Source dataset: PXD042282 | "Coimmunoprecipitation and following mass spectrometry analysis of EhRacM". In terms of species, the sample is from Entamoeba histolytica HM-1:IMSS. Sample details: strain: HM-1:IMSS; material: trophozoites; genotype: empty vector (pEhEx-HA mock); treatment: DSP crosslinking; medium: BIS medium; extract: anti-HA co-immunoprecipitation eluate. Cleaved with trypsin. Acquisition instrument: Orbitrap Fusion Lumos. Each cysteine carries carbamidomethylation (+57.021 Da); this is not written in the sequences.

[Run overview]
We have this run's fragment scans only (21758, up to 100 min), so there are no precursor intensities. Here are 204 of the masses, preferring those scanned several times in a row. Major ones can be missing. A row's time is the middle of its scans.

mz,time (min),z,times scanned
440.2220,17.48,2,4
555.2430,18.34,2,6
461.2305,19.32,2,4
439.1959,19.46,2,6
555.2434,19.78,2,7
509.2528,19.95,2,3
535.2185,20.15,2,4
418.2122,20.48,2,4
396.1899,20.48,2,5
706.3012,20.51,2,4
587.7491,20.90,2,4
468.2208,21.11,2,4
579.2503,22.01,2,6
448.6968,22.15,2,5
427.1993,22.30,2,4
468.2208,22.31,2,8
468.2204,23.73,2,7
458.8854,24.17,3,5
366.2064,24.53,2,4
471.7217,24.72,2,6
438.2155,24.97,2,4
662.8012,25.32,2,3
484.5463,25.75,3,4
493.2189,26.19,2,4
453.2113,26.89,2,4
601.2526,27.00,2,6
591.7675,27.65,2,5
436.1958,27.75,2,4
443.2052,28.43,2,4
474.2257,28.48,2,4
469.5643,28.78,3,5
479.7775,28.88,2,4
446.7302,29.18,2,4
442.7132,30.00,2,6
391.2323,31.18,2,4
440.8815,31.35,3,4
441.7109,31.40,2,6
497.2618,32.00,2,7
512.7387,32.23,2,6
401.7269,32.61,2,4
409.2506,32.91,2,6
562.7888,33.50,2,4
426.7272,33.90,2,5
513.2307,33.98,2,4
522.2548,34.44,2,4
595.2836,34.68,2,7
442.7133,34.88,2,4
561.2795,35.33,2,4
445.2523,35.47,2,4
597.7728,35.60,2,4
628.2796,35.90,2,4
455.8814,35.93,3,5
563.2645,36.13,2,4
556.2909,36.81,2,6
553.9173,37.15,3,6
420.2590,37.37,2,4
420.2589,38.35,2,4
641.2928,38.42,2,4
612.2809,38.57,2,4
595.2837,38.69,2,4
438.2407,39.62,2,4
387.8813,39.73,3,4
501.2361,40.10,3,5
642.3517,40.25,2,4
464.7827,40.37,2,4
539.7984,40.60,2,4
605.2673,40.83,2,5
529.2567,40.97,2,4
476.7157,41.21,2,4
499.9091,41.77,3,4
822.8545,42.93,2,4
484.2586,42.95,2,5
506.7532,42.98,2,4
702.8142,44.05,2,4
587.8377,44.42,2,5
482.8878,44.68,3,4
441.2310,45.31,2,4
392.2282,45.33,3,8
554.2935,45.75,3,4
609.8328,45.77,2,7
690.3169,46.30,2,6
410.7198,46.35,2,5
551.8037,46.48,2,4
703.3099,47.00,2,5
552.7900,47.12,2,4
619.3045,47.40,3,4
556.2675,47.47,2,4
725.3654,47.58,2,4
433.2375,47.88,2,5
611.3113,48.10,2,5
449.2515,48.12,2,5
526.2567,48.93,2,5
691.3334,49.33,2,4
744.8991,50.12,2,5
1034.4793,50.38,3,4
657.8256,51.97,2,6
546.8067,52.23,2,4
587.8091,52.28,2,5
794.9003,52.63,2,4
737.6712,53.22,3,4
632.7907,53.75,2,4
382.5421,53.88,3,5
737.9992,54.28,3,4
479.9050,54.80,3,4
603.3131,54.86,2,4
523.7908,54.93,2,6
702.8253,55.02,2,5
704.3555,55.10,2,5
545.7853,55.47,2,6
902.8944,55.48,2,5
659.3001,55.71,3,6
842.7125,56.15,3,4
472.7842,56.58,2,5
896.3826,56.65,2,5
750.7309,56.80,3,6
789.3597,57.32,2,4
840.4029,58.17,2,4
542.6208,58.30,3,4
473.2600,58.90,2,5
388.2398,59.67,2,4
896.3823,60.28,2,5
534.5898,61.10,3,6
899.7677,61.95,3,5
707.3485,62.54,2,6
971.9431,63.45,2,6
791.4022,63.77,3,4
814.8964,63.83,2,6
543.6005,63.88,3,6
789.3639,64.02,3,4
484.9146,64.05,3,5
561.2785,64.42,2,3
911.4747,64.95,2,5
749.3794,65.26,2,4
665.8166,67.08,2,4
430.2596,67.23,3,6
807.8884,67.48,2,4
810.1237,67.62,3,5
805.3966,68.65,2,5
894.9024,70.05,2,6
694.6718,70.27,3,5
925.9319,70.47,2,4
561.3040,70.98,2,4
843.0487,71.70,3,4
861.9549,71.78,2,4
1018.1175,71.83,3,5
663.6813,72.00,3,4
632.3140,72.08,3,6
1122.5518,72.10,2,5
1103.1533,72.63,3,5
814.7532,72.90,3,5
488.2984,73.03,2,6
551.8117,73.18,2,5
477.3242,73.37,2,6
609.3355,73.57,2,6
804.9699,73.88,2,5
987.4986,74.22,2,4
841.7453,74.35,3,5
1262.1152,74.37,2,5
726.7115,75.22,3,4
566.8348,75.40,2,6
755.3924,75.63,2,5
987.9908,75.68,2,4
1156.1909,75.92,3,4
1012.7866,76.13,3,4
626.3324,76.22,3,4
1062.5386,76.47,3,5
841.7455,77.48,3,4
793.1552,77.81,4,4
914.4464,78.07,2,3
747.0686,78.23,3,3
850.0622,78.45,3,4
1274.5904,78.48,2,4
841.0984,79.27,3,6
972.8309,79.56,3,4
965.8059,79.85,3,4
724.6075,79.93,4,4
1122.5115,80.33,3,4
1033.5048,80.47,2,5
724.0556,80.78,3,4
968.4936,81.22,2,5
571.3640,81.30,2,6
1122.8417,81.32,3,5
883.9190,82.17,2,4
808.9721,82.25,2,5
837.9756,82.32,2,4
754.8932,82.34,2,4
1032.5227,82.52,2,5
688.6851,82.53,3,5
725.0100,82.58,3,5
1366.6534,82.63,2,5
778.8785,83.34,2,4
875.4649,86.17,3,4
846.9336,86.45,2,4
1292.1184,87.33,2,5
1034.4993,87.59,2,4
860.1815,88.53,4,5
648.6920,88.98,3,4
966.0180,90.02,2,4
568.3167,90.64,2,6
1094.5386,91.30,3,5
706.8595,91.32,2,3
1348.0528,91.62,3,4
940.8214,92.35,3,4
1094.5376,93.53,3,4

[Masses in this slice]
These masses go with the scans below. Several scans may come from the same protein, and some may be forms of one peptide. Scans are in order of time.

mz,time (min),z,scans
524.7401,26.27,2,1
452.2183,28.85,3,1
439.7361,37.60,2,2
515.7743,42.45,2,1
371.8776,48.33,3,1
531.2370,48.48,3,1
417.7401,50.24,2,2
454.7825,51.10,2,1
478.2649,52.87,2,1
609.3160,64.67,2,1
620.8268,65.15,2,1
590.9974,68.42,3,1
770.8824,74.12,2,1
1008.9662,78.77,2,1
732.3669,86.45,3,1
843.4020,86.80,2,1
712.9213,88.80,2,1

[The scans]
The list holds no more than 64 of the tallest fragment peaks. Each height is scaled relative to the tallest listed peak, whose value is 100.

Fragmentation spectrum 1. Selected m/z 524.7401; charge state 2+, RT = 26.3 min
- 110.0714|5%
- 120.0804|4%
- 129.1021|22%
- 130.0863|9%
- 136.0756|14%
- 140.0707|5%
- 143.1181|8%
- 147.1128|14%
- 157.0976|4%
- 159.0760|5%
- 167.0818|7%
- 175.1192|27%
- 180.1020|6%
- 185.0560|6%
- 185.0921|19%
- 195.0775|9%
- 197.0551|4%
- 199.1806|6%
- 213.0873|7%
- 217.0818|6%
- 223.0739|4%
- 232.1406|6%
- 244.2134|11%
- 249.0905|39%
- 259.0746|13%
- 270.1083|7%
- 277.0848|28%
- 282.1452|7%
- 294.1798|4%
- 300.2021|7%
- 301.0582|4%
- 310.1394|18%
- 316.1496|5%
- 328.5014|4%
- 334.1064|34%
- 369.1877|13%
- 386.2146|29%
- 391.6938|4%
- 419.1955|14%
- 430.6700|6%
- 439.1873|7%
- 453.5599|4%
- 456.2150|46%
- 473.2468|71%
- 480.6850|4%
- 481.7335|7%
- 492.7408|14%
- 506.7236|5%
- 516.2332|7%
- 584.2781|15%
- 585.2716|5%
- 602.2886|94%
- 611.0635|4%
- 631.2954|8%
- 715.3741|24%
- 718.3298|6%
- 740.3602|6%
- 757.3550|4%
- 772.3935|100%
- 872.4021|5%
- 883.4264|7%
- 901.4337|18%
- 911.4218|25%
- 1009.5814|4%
Interpretation: M[Oxidation]EGIESPNR, 0.99
Annotation:
* 772.3935 = y7
* 602.2886 = y5
* 473.2468 = y4
* 456.2150 = y4-NH3
* 249.0905 = a2
* 334.1064 = b3
* 386.2146 = y3
* 277.0848 = b2
* 175.1192 = y1
* 715.3741 = y6
* 185.0921 = internal-SP
* 901.4337 = y8
* 584.2781 = y5-H2O
* 492.7408 = prec-CH4SO²⁺
* 369.1877 = y3-NH3
* 259.0746 = b2-H2O
* 883.4264 = y8-H2O
* 167.0818 = internal-SP-H2O
* 213.0873 = b2-CH4SO
* 270.1083 = b3-CH4SO
* 217.0818 = internal-ES
* 157.0976 = internal-SP-CO

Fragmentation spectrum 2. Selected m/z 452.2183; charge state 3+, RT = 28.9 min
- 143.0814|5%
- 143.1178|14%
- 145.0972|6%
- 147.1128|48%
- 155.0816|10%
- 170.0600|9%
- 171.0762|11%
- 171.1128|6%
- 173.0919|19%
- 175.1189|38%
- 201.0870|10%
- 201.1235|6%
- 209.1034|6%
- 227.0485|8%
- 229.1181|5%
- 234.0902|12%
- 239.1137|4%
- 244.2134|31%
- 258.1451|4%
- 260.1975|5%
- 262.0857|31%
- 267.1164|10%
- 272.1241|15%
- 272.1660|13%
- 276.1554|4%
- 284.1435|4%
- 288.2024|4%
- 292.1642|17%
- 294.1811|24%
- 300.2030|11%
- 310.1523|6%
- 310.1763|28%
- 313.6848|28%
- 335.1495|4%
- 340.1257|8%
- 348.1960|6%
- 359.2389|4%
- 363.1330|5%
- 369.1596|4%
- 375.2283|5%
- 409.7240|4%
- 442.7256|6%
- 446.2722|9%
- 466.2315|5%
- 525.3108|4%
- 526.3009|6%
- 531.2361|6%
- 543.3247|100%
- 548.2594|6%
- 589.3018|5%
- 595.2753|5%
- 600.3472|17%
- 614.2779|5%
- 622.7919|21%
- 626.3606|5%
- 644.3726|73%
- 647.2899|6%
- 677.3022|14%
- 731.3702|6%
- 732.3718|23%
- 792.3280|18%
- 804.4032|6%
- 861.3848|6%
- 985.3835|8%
Interpretation: AEAHTHLEGDFK, 0.99
Annotation:
* 147.1128 = y1
* 294.1811 = y2
* 173.0919 = a2
* 272.1241 = b3
* 201.0870 = b2
* 647.2899 = b6
* 531.2361 = b10²⁺
* 595.2753 = y5
* 466.2315 = y4

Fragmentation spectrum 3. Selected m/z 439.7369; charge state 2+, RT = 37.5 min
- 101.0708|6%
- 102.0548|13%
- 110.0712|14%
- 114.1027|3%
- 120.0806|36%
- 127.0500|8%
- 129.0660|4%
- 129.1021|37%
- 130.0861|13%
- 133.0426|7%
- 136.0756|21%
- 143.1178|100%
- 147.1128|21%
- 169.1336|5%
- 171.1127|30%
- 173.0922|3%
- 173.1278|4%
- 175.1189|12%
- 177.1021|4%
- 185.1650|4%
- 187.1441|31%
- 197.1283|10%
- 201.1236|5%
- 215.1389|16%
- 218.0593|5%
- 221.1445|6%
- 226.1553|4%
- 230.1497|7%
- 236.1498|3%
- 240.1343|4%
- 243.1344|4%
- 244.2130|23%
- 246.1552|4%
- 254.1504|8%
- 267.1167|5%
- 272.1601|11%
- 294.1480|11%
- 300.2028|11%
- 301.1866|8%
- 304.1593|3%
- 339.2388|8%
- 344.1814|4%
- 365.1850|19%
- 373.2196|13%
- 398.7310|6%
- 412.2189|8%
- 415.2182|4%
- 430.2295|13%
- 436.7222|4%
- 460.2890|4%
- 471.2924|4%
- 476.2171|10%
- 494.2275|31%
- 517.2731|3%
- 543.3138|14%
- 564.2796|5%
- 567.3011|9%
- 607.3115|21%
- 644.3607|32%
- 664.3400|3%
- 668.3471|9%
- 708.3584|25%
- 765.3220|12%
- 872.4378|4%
Interpretation: GLTLEAM[Oxidation]K, 0.99
Annotation:
* 143.1178 = a2
* 129.1021 = y1-H2O
* 644.3607 = y6-CH4SO
* 494.2275 = y4
* 171.1127 = b2
* 708.3584 = y6
* 147.1128 = y1
* 607.3115 = y5
* 365.1850 = y3
* 543.3138 = y5-CH4SO
* 430.2295 = y4-CH4SO
* 130.0861 = y1-NH3
* 102.0548 = E immonium
* 294.1480 = y2
* 272.1601 = b3
* 476.2171 = y4-H2O
* 254.1504 = b3-H2O
* 301.1866 = y3-CH4SO
* 230.1497 = y2-CH4SO
* 344.1814 = internal-TLE
* 415.2182 = internal-TLEA
* 304.1593 = y5²⁺
Looks chimeric with: GDICGFTGHPTR, 3+, precursor 439.87. Ions: y1 175.1189, y3 373.2196, y5 567.3011, y6 668.3471, y8 872.4378

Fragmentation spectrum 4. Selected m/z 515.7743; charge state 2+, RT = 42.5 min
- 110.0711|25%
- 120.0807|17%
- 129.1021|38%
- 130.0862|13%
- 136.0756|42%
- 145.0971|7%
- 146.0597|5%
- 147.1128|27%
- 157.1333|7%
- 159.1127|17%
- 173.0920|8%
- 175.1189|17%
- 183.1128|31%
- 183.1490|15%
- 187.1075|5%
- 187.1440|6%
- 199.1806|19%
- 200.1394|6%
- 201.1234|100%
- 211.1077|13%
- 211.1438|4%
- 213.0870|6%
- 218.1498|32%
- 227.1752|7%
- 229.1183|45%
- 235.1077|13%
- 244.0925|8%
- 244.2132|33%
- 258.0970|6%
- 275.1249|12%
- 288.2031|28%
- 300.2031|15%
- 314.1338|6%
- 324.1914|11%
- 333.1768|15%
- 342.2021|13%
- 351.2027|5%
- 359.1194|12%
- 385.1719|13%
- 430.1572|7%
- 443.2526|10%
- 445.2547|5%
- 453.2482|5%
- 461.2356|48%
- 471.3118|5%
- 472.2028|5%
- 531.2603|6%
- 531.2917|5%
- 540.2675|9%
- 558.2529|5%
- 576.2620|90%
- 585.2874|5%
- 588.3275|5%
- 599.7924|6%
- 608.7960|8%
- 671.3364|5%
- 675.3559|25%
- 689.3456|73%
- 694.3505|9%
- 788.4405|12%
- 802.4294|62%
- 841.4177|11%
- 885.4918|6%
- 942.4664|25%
Interpretation: EVLLDGADAK, 0.99
Annotation:
* 201.1234 = a2
* 576.2620 = y6
* 689.3456 = y7
* 802.4294 = y8
* 461.2356 = y5
* 229.1183 = b2
* 129.1021 = y1-H2O
* 218.1498 = y2
* 147.1128 = y1
* 199.1806 = internal-LL-CO
* 333.1768 = y3
* 211.1077 = b2-H2O
* 130.0862 = y1-NH3
* 342.2021 = b3
* 359.1194 = internal-DGAD
* 324.1914 = b3-H2O
* 244.0925 = internal-DGA
* 227.1752 = internal-LL
* 200.1394 = y2-H2O
* 558.2529 = y6-H2O
* 671.3364 = y7-H2O
Looks chimeric with: GSPLSYHLR, 2+, precursor 515.28. Ions: y1 175.1189, y2 288.2031, y4 588.3275, y5 675.3559, y6 788.4405, y7 885.4918

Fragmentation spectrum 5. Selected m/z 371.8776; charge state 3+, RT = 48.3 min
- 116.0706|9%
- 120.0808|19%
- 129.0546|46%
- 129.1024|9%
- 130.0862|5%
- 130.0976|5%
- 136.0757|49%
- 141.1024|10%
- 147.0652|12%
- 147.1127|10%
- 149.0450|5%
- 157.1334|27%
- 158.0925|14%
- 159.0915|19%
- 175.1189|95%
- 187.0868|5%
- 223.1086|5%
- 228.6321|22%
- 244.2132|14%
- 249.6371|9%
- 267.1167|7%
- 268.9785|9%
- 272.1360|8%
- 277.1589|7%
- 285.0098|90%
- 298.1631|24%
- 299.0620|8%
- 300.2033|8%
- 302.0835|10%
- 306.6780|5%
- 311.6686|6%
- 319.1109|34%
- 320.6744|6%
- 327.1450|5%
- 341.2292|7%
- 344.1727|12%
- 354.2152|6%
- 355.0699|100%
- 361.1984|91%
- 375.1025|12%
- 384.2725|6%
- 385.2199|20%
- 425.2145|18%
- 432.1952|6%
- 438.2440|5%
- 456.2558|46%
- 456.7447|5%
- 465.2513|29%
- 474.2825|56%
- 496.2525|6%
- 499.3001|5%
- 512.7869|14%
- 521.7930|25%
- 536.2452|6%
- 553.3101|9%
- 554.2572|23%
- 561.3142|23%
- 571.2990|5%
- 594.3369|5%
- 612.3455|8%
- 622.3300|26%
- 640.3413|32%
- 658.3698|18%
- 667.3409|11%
Interpretation: ALRDPSLWR, 0.99
Annotation:
* 175.1189 = y1
* 361.1984 = y2
* 474.2825 = y3
* 456.2558 = b4
* 640.3413 = b6
* 465.2513 = y7²⁺
* 157.1334 = a2
* 622.3300 = b6-H2O
* 521.7930 = y8²⁺
* 561.3142 = y4
* 228.6321 = b4²⁺
* 385.2199 = internal-LRD
* 159.0915 = W immonium
* 658.3698 = y5
* 158.0925 = y1-NH3
* 512.7869 = y8-H2O²⁺
* 344.1727 = y2-NH3
* 553.3101 = b5
* 612.3455 = a6
* 272.1360 = internal-RD
* 341.2292 = b3
* 277.1589 = b5²⁺
* 320.6744 = b6²⁺
* 311.6686 = b6-H2O²⁺
* 438.2440 = b4-H2O

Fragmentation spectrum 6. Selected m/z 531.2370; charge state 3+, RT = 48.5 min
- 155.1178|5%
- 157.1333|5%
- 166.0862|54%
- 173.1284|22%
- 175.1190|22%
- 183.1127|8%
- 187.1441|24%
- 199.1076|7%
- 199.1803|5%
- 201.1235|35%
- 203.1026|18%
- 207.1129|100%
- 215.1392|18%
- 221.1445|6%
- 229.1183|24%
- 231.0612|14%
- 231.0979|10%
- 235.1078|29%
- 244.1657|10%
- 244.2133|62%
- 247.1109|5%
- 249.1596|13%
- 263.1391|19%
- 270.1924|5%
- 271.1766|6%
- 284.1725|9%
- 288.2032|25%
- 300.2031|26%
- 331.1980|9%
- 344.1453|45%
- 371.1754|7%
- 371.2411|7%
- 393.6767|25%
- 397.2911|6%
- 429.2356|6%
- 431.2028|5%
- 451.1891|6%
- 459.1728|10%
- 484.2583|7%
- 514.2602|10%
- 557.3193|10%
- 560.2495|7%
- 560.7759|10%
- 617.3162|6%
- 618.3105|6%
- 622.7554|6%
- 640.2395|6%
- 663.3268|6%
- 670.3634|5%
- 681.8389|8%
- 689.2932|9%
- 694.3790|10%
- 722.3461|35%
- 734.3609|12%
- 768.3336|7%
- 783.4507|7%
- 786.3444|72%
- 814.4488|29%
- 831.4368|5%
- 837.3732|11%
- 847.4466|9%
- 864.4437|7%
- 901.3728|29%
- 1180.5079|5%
Interpretation: AYIDDIDPEEM[Oxidation]HK, 0.99
Annotation:
* 207.1129 = a2
* 786.3444 = y6
* 344.1453 = internal-IDD
* 722.3461 = y6-CH4SO
* 901.3728 = y7
* 235.1078 = b2
* 393.6767 = y6²⁺
* 837.3732 = y7-CH4SO
* 459.1728 = internal-DDID
* 284.1725 = y2
* 689.2932 = y5
* 768.3336 = y6-H2O
* 560.2495 = y4
* 622.7554 = y10²⁺
* 640.2395 = internal-PEEM[Oxidation]H
* 451.1891 = y7²⁺
* 431.2028 = y3
* 1180.5079 = y10-CH4SO

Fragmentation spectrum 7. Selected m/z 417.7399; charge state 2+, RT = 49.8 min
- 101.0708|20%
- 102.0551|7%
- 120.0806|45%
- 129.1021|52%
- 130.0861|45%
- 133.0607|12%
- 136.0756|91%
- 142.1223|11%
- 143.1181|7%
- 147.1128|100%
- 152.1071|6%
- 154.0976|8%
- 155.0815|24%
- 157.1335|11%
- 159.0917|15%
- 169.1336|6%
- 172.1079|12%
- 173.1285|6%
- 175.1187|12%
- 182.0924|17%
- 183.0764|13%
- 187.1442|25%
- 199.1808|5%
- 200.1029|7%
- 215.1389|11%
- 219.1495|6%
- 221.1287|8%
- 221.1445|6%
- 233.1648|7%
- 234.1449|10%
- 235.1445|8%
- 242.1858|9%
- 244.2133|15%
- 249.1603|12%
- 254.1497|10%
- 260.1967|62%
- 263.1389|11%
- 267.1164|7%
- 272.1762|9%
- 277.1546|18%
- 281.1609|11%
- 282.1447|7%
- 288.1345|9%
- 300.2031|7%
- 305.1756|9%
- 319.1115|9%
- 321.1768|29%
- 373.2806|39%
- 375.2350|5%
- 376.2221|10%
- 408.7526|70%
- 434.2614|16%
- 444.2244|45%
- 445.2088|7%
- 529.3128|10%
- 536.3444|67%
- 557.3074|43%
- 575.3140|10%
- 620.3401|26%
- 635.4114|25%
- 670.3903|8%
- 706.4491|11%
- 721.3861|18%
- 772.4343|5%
Interpretation: LTWISSK, 0.99
Annotation:
* 147.1128 = y1
* 129.1021 = y1-H2O
* 130.0861 = y1-NH3
* 321.1768 = y3
* 620.3401 = y5
* 187.1442 = a2
* 721.3861 = y6
* 434.2614 = y4
* 159.0917 = W immonium
* 215.1389 = b2
* 234.1449 = y2
Looks chimeric with: QAVYLLK, 2+, precursor 417.76. Ions: b2 200.1029, y2 260.1967, y3 373.2806, y4 536.3444, y5 635.4114, y6 706.4491

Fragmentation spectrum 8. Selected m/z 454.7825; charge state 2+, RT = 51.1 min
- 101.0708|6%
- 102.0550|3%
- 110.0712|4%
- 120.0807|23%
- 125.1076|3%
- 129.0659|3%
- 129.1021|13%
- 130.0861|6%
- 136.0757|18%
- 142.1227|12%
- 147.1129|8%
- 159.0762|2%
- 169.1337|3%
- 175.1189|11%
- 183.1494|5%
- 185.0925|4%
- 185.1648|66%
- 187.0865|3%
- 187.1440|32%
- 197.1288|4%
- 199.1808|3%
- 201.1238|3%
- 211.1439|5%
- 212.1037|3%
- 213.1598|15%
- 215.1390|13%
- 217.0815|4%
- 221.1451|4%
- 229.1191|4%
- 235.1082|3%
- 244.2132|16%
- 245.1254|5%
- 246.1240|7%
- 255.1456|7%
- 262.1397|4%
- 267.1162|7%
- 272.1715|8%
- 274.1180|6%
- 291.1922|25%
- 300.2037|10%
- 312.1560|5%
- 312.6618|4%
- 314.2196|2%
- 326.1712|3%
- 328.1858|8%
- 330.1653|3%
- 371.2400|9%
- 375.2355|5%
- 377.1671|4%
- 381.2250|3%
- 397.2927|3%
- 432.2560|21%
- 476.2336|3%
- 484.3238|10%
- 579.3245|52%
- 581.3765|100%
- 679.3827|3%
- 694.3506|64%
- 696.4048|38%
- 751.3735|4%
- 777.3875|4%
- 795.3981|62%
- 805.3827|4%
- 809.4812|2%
Interpretation: VIDPIVPR, 0.99
Annotation:
* 581.3765 = y5
* 185.1648 = a2
* 696.4048 = y6
* 291.1922 = y5²⁺
* 213.1598 = b2
* 175.1189 = y1
* 484.3238 = y4
* 371.2400 = y3
* 272.1715 = y2
* 328.1858 = b3
* 255.1456 = y2-NH3
* 326.1712 = internal-IDP
* 679.3827 = y6-NH3
* 809.4812 = y7
Looks chimeric with: LTDFGISR, 2+, precursor 454.75. Ions: b2 215.1390, b3 330.1653, y3 375.2355, y4 432.2560, y5 579.3245, y6 694.3506, y7 795.3981

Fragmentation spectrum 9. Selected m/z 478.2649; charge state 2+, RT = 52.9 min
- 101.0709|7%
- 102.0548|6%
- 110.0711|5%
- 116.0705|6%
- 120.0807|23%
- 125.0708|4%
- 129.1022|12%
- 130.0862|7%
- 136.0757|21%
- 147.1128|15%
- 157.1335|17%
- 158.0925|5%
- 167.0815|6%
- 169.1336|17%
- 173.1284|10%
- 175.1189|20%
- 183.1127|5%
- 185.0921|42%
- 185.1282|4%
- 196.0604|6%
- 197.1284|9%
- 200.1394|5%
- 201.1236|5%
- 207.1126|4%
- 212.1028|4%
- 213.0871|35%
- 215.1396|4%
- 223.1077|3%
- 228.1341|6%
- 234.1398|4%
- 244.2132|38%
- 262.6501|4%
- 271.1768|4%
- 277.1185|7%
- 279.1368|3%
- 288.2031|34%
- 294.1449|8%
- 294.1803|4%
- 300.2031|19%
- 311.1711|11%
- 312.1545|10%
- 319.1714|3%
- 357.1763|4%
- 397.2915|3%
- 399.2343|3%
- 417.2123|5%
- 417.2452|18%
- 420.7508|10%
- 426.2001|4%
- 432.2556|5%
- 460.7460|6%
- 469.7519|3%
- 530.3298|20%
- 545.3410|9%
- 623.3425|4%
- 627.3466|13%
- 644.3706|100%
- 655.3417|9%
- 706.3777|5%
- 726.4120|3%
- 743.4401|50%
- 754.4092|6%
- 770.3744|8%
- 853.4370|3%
Interpretation: DPVNLELR, 0.99
Annotation:
* 644.3706 = y5
* 743.4401 = y6
* 185.0921 = a2
* 213.0871 = b2
* 288.2031 = y2
* 175.1189 = y1
* 530.3298 = y4
* 417.2452 = y3
* 169.1336 = internal-PV-CO
* 627.3466 = y5-NH3
* 311.1711 = internal-PVN
* 420.7508 = y7²⁺
* 312.1545 = b3
* 197.1284 = internal-PV
* 294.1449 = b3-H2O
* 228.1341 = internal-NL
* 102.0548 = E immonium
* 158.0925 = y1-NH3
* 200.1394 = internal-NL-CO
* 426.2001 = b4
* 271.1768 = y2-NH3
* 357.1763 = internal-NLE
* 726.4120 = y6-NH3
* 399.2343 = y3-H2O
* 469.7519 = prec-NH3²⁺

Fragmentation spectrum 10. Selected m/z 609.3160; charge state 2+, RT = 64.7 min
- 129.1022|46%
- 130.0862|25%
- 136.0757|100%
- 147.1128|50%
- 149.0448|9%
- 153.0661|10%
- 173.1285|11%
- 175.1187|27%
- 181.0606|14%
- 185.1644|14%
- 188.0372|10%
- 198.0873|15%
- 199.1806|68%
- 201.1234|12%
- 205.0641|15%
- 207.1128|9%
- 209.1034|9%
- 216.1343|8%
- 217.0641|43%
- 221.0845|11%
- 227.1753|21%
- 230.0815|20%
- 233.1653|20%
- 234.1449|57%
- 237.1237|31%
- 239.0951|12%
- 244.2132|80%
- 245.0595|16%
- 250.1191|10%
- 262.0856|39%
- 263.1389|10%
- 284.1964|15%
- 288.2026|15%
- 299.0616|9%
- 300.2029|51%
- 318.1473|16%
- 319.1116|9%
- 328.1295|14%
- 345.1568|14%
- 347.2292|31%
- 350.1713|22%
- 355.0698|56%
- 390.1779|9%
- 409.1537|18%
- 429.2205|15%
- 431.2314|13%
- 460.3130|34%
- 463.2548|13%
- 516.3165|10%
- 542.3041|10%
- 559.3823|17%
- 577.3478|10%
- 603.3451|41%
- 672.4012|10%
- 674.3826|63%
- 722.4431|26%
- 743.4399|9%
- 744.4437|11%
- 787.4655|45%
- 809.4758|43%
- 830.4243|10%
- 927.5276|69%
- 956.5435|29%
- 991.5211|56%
Interpretation: M[Oxidation]NFSYVLLSK, 0.99
Annotation:
* 136.0757 = Y immonium
* 234.1449 = y2
* 147.1128 = y1
* 129.1022 = y1-H2O
* 809.4758 = y7
* 262.0856 = b2
* 460.3130 = y4
* 347.2292 = y3
* 956.5435 = y8
* 722.4431 = y6
* 130.0862 = y1-NH3
* 350.1713 = internal-SYV
* 409.1537 = b3
* 559.3823 = y5
* 245.0595 = b2-NH3
* 198.0873 = b2-CH4SO
* 345.1568 = b3-CH4SO
* 463.2548 = internal-SYVL
* 216.1343 = y2-H2O
Looks chimeric with: ILGM[Oxidation]LASVELR, 2+, precursor 609.35. Ions: y1 175.1187, b2 227.1753, b3 284.1964, y2 288.2026, b4 431.2314, y4 516.3165, y5 603.3451, y6 674.3826, y7 787.4655, y9 991.5211

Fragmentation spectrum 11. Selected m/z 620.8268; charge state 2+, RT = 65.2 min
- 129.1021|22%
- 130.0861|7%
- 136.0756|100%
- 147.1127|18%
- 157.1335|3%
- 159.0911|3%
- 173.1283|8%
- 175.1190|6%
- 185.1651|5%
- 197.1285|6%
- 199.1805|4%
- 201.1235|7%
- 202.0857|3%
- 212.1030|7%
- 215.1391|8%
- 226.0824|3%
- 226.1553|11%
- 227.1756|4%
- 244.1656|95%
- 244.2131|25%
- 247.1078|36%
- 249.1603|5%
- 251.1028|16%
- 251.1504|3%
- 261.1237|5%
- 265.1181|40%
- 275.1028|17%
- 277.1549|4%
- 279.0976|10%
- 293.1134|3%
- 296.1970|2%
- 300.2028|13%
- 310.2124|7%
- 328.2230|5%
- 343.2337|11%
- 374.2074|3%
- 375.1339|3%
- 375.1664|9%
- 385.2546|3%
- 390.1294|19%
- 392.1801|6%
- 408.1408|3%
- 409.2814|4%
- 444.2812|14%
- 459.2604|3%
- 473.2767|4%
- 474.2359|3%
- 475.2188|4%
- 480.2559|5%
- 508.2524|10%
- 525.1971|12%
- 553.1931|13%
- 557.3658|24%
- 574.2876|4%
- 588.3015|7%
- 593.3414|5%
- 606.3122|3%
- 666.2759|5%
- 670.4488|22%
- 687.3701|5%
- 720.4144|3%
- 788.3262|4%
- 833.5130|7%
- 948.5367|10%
Interpretation: EYDYLITVPK, 0.99
Annotation:
* 136.0756 = Y immonium
* 244.1656 = y2
* 265.1181 = a2
* 557.3658 = y5
* 670.4488 = y6
* 129.1021 = y1-H2O
* 390.1294 = b3-H2O
* 147.1127 = y1
* 275.1028 = b2-H2O
* 251.1028 = internal-YD-CO
* 444.2812 = y4
* 553.1931 = b4-H2O
* 226.1553 = y2-H2O
* 343.2337 = y3
* 279.0976 = internal-YD
* 948.5367 = y8
* 215.1391 = internal-IT
* 173.1283 = internal-TV-CO
* 310.2124 = internal-LIT-H2O
* 833.5130 = y7
* 130.0861 = y1-NH3
* 201.1235 = internal-TV
* 392.1801 = internal-DYL
* 197.1285 = internal-VP
* 328.2230 = internal-LIT
* 666.2759 = b5-H2O
* 249.1603 = internal-YL-CO
* 199.1805 = internal-LI-CO
* 227.1756 = internal-LI
* 277.1549 = internal-YL
* 408.1408 = b3
* 293.1134 = b2

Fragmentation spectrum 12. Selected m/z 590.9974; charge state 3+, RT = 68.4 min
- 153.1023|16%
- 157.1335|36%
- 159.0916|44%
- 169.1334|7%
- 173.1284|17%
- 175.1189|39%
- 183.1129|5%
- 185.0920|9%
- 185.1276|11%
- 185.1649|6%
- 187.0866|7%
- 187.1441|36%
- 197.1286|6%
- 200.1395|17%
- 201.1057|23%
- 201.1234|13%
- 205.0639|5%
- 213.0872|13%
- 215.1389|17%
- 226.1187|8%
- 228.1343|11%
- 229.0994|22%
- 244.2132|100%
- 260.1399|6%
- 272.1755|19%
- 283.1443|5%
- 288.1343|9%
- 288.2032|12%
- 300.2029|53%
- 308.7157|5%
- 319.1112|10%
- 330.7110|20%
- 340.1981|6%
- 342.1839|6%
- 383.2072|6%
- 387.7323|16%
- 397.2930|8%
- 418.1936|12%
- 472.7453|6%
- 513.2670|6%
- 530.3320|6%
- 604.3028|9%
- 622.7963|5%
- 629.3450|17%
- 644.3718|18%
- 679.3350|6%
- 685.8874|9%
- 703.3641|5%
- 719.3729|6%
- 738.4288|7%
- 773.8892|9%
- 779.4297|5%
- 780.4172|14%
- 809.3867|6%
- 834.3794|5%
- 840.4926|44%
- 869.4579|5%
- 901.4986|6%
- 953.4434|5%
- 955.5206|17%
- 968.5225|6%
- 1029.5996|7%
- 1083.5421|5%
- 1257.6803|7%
Against scan 9, the neutral mass is about 815.46 Da heavier. The peaks in common include scan 9's y1, y2, y4 and y5.
Interpretation: LTWISSKDPVNLELR, 0.99
Annotation:
* 840.4926 = y7
* 159.0916 = W immonium
* 175.1189 = y1
* 187.1441 = a2
* 644.3718 = y5
* 215.1389 = b2
* 629.3450 = y11²⁺
* 955.5206 = y8
* 418.1936 = internal-SSKD
* 288.2032 = y2
* 685.8874 = y12²⁺
* 1257.6803 = y11
* 383.2072 = b3-H2O
* 530.3320 = y4
* 197.1286 = b2-H2O

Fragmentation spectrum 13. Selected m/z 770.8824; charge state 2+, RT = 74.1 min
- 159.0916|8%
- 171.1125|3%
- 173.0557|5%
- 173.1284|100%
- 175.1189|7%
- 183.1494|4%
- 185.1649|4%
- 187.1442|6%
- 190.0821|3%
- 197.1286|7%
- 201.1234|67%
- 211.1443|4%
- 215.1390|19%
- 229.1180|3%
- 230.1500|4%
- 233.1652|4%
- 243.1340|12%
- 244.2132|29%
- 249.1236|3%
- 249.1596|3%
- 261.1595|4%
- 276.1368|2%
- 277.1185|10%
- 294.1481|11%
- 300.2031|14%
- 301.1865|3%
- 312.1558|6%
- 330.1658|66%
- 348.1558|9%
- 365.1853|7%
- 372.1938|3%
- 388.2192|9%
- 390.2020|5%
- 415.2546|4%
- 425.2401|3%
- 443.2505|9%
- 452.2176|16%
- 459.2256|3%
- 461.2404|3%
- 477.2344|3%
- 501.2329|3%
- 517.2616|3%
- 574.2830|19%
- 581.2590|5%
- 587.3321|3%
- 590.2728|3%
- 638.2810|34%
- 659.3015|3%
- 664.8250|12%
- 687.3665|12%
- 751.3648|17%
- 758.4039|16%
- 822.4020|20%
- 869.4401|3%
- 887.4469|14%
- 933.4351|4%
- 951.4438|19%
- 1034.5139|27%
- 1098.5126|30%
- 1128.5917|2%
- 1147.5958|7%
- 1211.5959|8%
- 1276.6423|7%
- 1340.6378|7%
Interpretation: SIEIFEALGESAM[Oxidation]K, 0.99
Annotation:
* 173.1284 = a2
* 201.1234 = b2
* 330.1658 = b3
* 638.2810 = y6
* 1098.5126 = y10
* 1034.5139 = y10-CH4SO
* 822.4020 = y8
* 574.2830 = y6-CH4SO
* 215.1390 = internal-IE-CO
* 951.4438 = y9
* 751.3648 = y7
* 452.2176 = y4
* 758.4039 = y8-CH4SO
* 887.4469 = y9-CH4SO
* 687.3665 = y7-CH4SO
* 243.1340 = internal-IE
* 294.1481 = y2
* 277.1185 = y2-NH3
* 443.2505 = b4
* 348.1558 = y3-NH3
* 388.2192 = y4-CH4SO
* 1211.5959 = y11
* 365.1853 = y3
* 1147.5958 = y11-CH4SO
* 1276.6423 = y12-CH4SO
* 1340.6378 = y12
* 312.1558 = b3-H2O
* 581.2590 = y5
* 390.2020 = internal-EIF
* 230.1500 = y2-CH4SO
* 233.1652 = internal-IF-CO
* 933.4351 = y9-H2O
* 261.1595 = internal-IF
* 415.2546 = a4
* 461.2404 = internal-IFEA
* 517.2616 = y5-CH4SO
* 425.2401 = b4-H2O
* 301.1865 = y3-CH4SO
* 372.1938 = internal-EIF-H2O
* 171.1125 = internal-LG
* 276.1368 = y2-H2O

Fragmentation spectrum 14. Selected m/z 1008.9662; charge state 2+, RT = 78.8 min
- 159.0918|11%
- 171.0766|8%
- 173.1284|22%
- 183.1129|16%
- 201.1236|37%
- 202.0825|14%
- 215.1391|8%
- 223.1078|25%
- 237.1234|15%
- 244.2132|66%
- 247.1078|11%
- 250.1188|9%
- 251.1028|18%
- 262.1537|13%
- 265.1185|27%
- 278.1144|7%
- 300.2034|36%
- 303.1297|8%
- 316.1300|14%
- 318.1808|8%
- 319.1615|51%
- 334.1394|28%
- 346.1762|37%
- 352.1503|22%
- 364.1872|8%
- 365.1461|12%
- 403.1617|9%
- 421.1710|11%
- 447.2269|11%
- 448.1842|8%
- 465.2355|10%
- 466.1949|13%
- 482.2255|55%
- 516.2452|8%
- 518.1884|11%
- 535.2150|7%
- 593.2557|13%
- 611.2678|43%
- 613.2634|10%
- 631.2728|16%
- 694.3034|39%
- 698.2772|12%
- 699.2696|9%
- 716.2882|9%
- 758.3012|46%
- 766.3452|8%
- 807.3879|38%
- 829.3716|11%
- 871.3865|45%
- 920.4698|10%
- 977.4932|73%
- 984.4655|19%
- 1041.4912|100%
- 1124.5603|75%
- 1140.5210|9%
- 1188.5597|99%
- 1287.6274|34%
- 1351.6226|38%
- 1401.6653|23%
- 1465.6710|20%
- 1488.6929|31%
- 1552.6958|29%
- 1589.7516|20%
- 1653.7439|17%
Interpretation: ISYTSNYFGLLM[Oxidation]EYGDK, 0.99
Annotation:
* 1041.4912 = y9
* 1188.5597 = y10
* 1124.5603 = y10-CH4SO
* 977.4932 = y9-CH4SO
* 482.2255 = y4
* 319.1615 = y3
* 758.3012 = y6
* 871.3865 = y7
* 611.2678 = y5
* 694.3034 = y6-CH4SO
* 807.3879 = y7-CH4SO
* 1351.6226 = y11
* 201.1236 = b2
* 346.1762 = b3-H2O
* 1287.6274 = y11-CH4SO
* 1488.6929 = y13-CH4SO
* 1552.6958 = y13
* 334.1394 = internal-SYT-H2O
* 265.1185 = internal-YT
* 223.1078 = internal-SY-CO
* 1401.6653 = y12-CH4SO
* 173.1284 = a2
* 352.1503 = internal-SYT
* 1589.7516 = y14-CH4SO
* 1465.6710 = y12
* 984.4655 = y8
* 251.1028 = internal-SY
* 1653.7439 = y14
* 183.1129 = b2-H2O
* 237.1234 = internal-YT-CO
* 202.0825 = internal-SN
* 593.2557 = y5-H2O
* 466.1949 = internal-YTSN
* 365.1461 = internal-SNY
* 247.1078 = internal-YT-H2O
* 829.3716 = b7
* 447.2269 = b4-H2O
* 920.4698 = y8-CH4SO
* 465.2355 = b4
* 250.1188 = internal-NY-CO
* 303.1297 = internal-TSN
* 364.1872 = b3
* 318.1808 = internal-FGL
* 278.1144 = internal-NY

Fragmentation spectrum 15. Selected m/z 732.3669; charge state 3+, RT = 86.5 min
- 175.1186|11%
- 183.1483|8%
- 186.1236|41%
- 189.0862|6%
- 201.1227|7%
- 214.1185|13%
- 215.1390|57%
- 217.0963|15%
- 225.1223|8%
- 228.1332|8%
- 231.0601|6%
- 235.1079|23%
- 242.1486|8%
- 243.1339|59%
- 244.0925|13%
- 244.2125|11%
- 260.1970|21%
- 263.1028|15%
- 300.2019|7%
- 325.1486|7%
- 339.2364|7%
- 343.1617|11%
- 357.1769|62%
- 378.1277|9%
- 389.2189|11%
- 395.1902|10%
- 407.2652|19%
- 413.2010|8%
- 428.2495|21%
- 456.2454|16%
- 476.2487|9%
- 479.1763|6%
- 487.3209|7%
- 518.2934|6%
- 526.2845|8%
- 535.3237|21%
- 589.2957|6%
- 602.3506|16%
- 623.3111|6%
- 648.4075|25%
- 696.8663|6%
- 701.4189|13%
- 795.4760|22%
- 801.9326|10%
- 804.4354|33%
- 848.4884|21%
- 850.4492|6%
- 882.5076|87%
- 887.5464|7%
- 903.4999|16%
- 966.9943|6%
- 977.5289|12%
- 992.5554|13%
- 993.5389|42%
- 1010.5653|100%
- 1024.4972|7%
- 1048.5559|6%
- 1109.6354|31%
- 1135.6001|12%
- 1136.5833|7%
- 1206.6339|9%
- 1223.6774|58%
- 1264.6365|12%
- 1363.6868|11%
Interpretation: FDDTNPLKESAEFVDNIIK, 0.99
Annotation:
* 235.1079 = a2
* 260.1970 = y2
* 848.4884 = y7
* 602.3506 = y5
* 263.1028 = b2
* 701.4189 = y6
* 977.5289 = y8
* 1264.6365 = y11
* 1135.6001 = y10
* 801.9326 = y14²⁺
* 378.1277 = b3
* 487.3209 = y4
* 1024.4972 = y18²⁺
* 1048.5559 = y9
* 850.4492 = y15-NH3²⁺
* 696.8663 = y12²⁺
* 966.9943 = y17²⁺
* 479.1763 = b4

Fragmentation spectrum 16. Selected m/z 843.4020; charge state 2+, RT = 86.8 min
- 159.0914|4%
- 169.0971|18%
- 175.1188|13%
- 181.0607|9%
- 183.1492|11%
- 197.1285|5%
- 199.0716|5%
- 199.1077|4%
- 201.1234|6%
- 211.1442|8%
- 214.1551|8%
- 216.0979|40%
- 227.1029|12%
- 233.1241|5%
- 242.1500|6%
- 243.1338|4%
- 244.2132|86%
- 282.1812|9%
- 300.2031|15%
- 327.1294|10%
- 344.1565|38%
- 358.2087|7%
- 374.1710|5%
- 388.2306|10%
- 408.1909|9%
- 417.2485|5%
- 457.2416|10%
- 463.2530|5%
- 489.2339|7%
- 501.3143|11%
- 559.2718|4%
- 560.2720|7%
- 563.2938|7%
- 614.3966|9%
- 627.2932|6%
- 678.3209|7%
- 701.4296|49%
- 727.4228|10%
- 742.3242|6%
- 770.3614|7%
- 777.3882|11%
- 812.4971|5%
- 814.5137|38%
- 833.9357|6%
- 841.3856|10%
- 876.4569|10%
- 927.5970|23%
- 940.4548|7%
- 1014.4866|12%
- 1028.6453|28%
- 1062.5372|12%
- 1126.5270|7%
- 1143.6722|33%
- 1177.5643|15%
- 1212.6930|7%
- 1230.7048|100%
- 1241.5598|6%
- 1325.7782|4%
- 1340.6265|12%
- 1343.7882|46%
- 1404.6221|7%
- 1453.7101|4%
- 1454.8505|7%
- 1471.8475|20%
Interpretation: APLYDWVVDTFGM[Oxidation]R, 0.90
Annotation:
* 169.0971 = b2
* 1177.5643 = y10-CH4SO
* 175.1188 = y1
* 1062.5372 = y9-CH4SO
* 1340.6265 = y11-CH4SO
* 777.3882 = y7-CH4SO
* 876.4569 = y8-CH4SO
* 841.3856 = y7
* 282.1812 = b3
* 1126.5270 = y9
* 563.2938 = y5-CH4SO
* 678.3209 = y6-CH4SO
* 560.2720 = b5
* 1404.6221 = y11
* 940.4548 = y8
* 1241.5598 = y10
* 742.3242 = y6
* 627.2932 = y5
* 159.0914 = W immonium
* 1453.7101 = y12-CH4SO
Looks chimeric with: SQQLSDTLISLLNVR, 2+, precursor 843.97. Ions: b2 216.0979, b3 344.1565, y3 388.2306, b4 457.2416, y4 501.3143, y5 614.3966, y6 701.4296, y7 814.5137, y8 927.5970, y9 1028.6453, y10 1143.6722, y11 1230.7048, y12 1343.7882, y13 1471.8475

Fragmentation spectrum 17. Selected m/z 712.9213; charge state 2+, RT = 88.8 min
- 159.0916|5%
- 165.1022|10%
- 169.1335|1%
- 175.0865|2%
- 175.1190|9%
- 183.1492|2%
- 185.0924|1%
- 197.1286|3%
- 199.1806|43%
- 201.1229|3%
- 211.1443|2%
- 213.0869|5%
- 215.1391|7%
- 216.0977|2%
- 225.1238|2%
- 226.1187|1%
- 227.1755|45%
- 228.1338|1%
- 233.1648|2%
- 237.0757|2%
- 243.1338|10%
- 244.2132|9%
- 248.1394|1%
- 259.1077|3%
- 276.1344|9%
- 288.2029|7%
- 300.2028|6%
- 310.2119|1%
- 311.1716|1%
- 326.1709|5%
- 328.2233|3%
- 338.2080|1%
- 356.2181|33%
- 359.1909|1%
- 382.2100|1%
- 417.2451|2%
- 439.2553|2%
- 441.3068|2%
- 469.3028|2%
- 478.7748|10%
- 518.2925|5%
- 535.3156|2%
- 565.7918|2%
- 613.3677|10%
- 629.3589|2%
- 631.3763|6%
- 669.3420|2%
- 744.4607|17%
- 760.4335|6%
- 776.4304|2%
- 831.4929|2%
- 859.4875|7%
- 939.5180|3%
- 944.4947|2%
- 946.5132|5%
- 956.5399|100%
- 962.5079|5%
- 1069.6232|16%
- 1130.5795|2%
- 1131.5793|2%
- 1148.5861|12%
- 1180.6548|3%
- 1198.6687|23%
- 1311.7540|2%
Interpretation: LLELPDILTELR, 0.99
Annotation:
* 956.5399 = y8
* 227.1755 = b2
* 199.1806 = a2
* 356.2181 = b3
* 1198.6687 = y10
* 744.4607 = y6
* 1069.6232 = y9
* 243.1338 = internal-LE
* 613.3677 = y5-H2O
* 478.7748 = y8²⁺
* 175.1190 = y1
* 288.2029 = y2
* 215.1391 = internal-LT
* 859.4875 = y7
* 631.3763 = y5
* 326.1709 = internal-LPD
* 518.2925 = y4
* 213.0869 = internal-PD
* 1180.6548 = y10-H2O
* 939.5180 = y8-NH3
* 328.2233 = a3
* 197.1286 = internal-LT-H2O
* 211.1443 = internal-LP
* 535.3156 = y9²⁺
* 417.2451 = y3
* 469.3028 = b4
* 439.2553 = internal-LPDI
* 1311.7540 = y11
* 441.3068 = a4
* 669.3420 = internal-PDILTE
* 225.1238 = internal-LE-H2O
* 183.1492 = internal-LP-CO
* 338.2080 = b3-H2O
* 185.0924 = internal-PD-CO

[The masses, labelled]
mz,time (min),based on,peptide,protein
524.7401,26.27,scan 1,M[Oxidation]EGIESPNR,glutamate--tRNA ligase (C4LWA8)
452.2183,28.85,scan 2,AEAHTHLEGDFK,glutamate--tRNA ligase (C4LWA8)
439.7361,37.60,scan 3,GLTLEAM[Oxidation]K,glutamate--tRNA ligase (C4LWA8)
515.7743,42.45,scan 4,EVLLDGADAK,glutamate--tRNA ligase (C4LWA8)
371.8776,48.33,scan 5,ALRDPSLWR,glutamate--tRNA ligase (C4LWA8)
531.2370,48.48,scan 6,AYIDDIDPEEM[Oxidation]HK,glutamate--tRNA ligase (C4LWA8)
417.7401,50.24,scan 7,LTWISSK,glutamate--tRNA ligase (C4LWA8)
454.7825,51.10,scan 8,VIDPIVPR,glutamate--tRNA ligase (C4LWA8)
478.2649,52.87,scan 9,DPVNLELR,glutamate--tRNA ligase (C4LWA8)
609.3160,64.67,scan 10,M[Oxidation]NFSYVLLSK,glutamate--tRNA ligase (C4LWA8)
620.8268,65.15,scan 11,EYDYLITVPK,glutamate--tRNA ligase (C4LWA8)
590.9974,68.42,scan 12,LTWISSKDPVNLELR,glutamate--tRNA ligase (C4LWA8)
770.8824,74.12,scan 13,SIEIFEALGESAM[Oxidation]K,glutamate--tRNA ligase (C4LWA8)
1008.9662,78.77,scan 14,ISYTSNYFGLLM[Oxidation]EYGDK,glutamate--tRNA ligase (C4LWA8)
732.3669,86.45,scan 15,FDDTNPLKESAEFVDNIIK,glutamate--tRNA ligase (C4LWA8)
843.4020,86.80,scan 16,APLYDWVVDTFGM[Oxidation]R,glutamate--tRNA ligase (C4LWA8)
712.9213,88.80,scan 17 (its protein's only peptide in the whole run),LLELPDILTELR,Uncharacterized protein (C4LY77) (rests on one peptide)

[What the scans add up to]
- Scans 1, 2, 3, 4, 5, 6, 7, 8, 9, 10, 11, 12, 13, 14, 15 and 16: 16 peptides of glutamate--tRNA ligase (EHI_155570, C4LWA8). These scans cover residues 68-86, 98-114, 121-133, 136-144, 182-190, 235-248, 258-267, 297-304, 331-338, 381-390, 416-427, 433-457 and 472-485 of its 551 residues.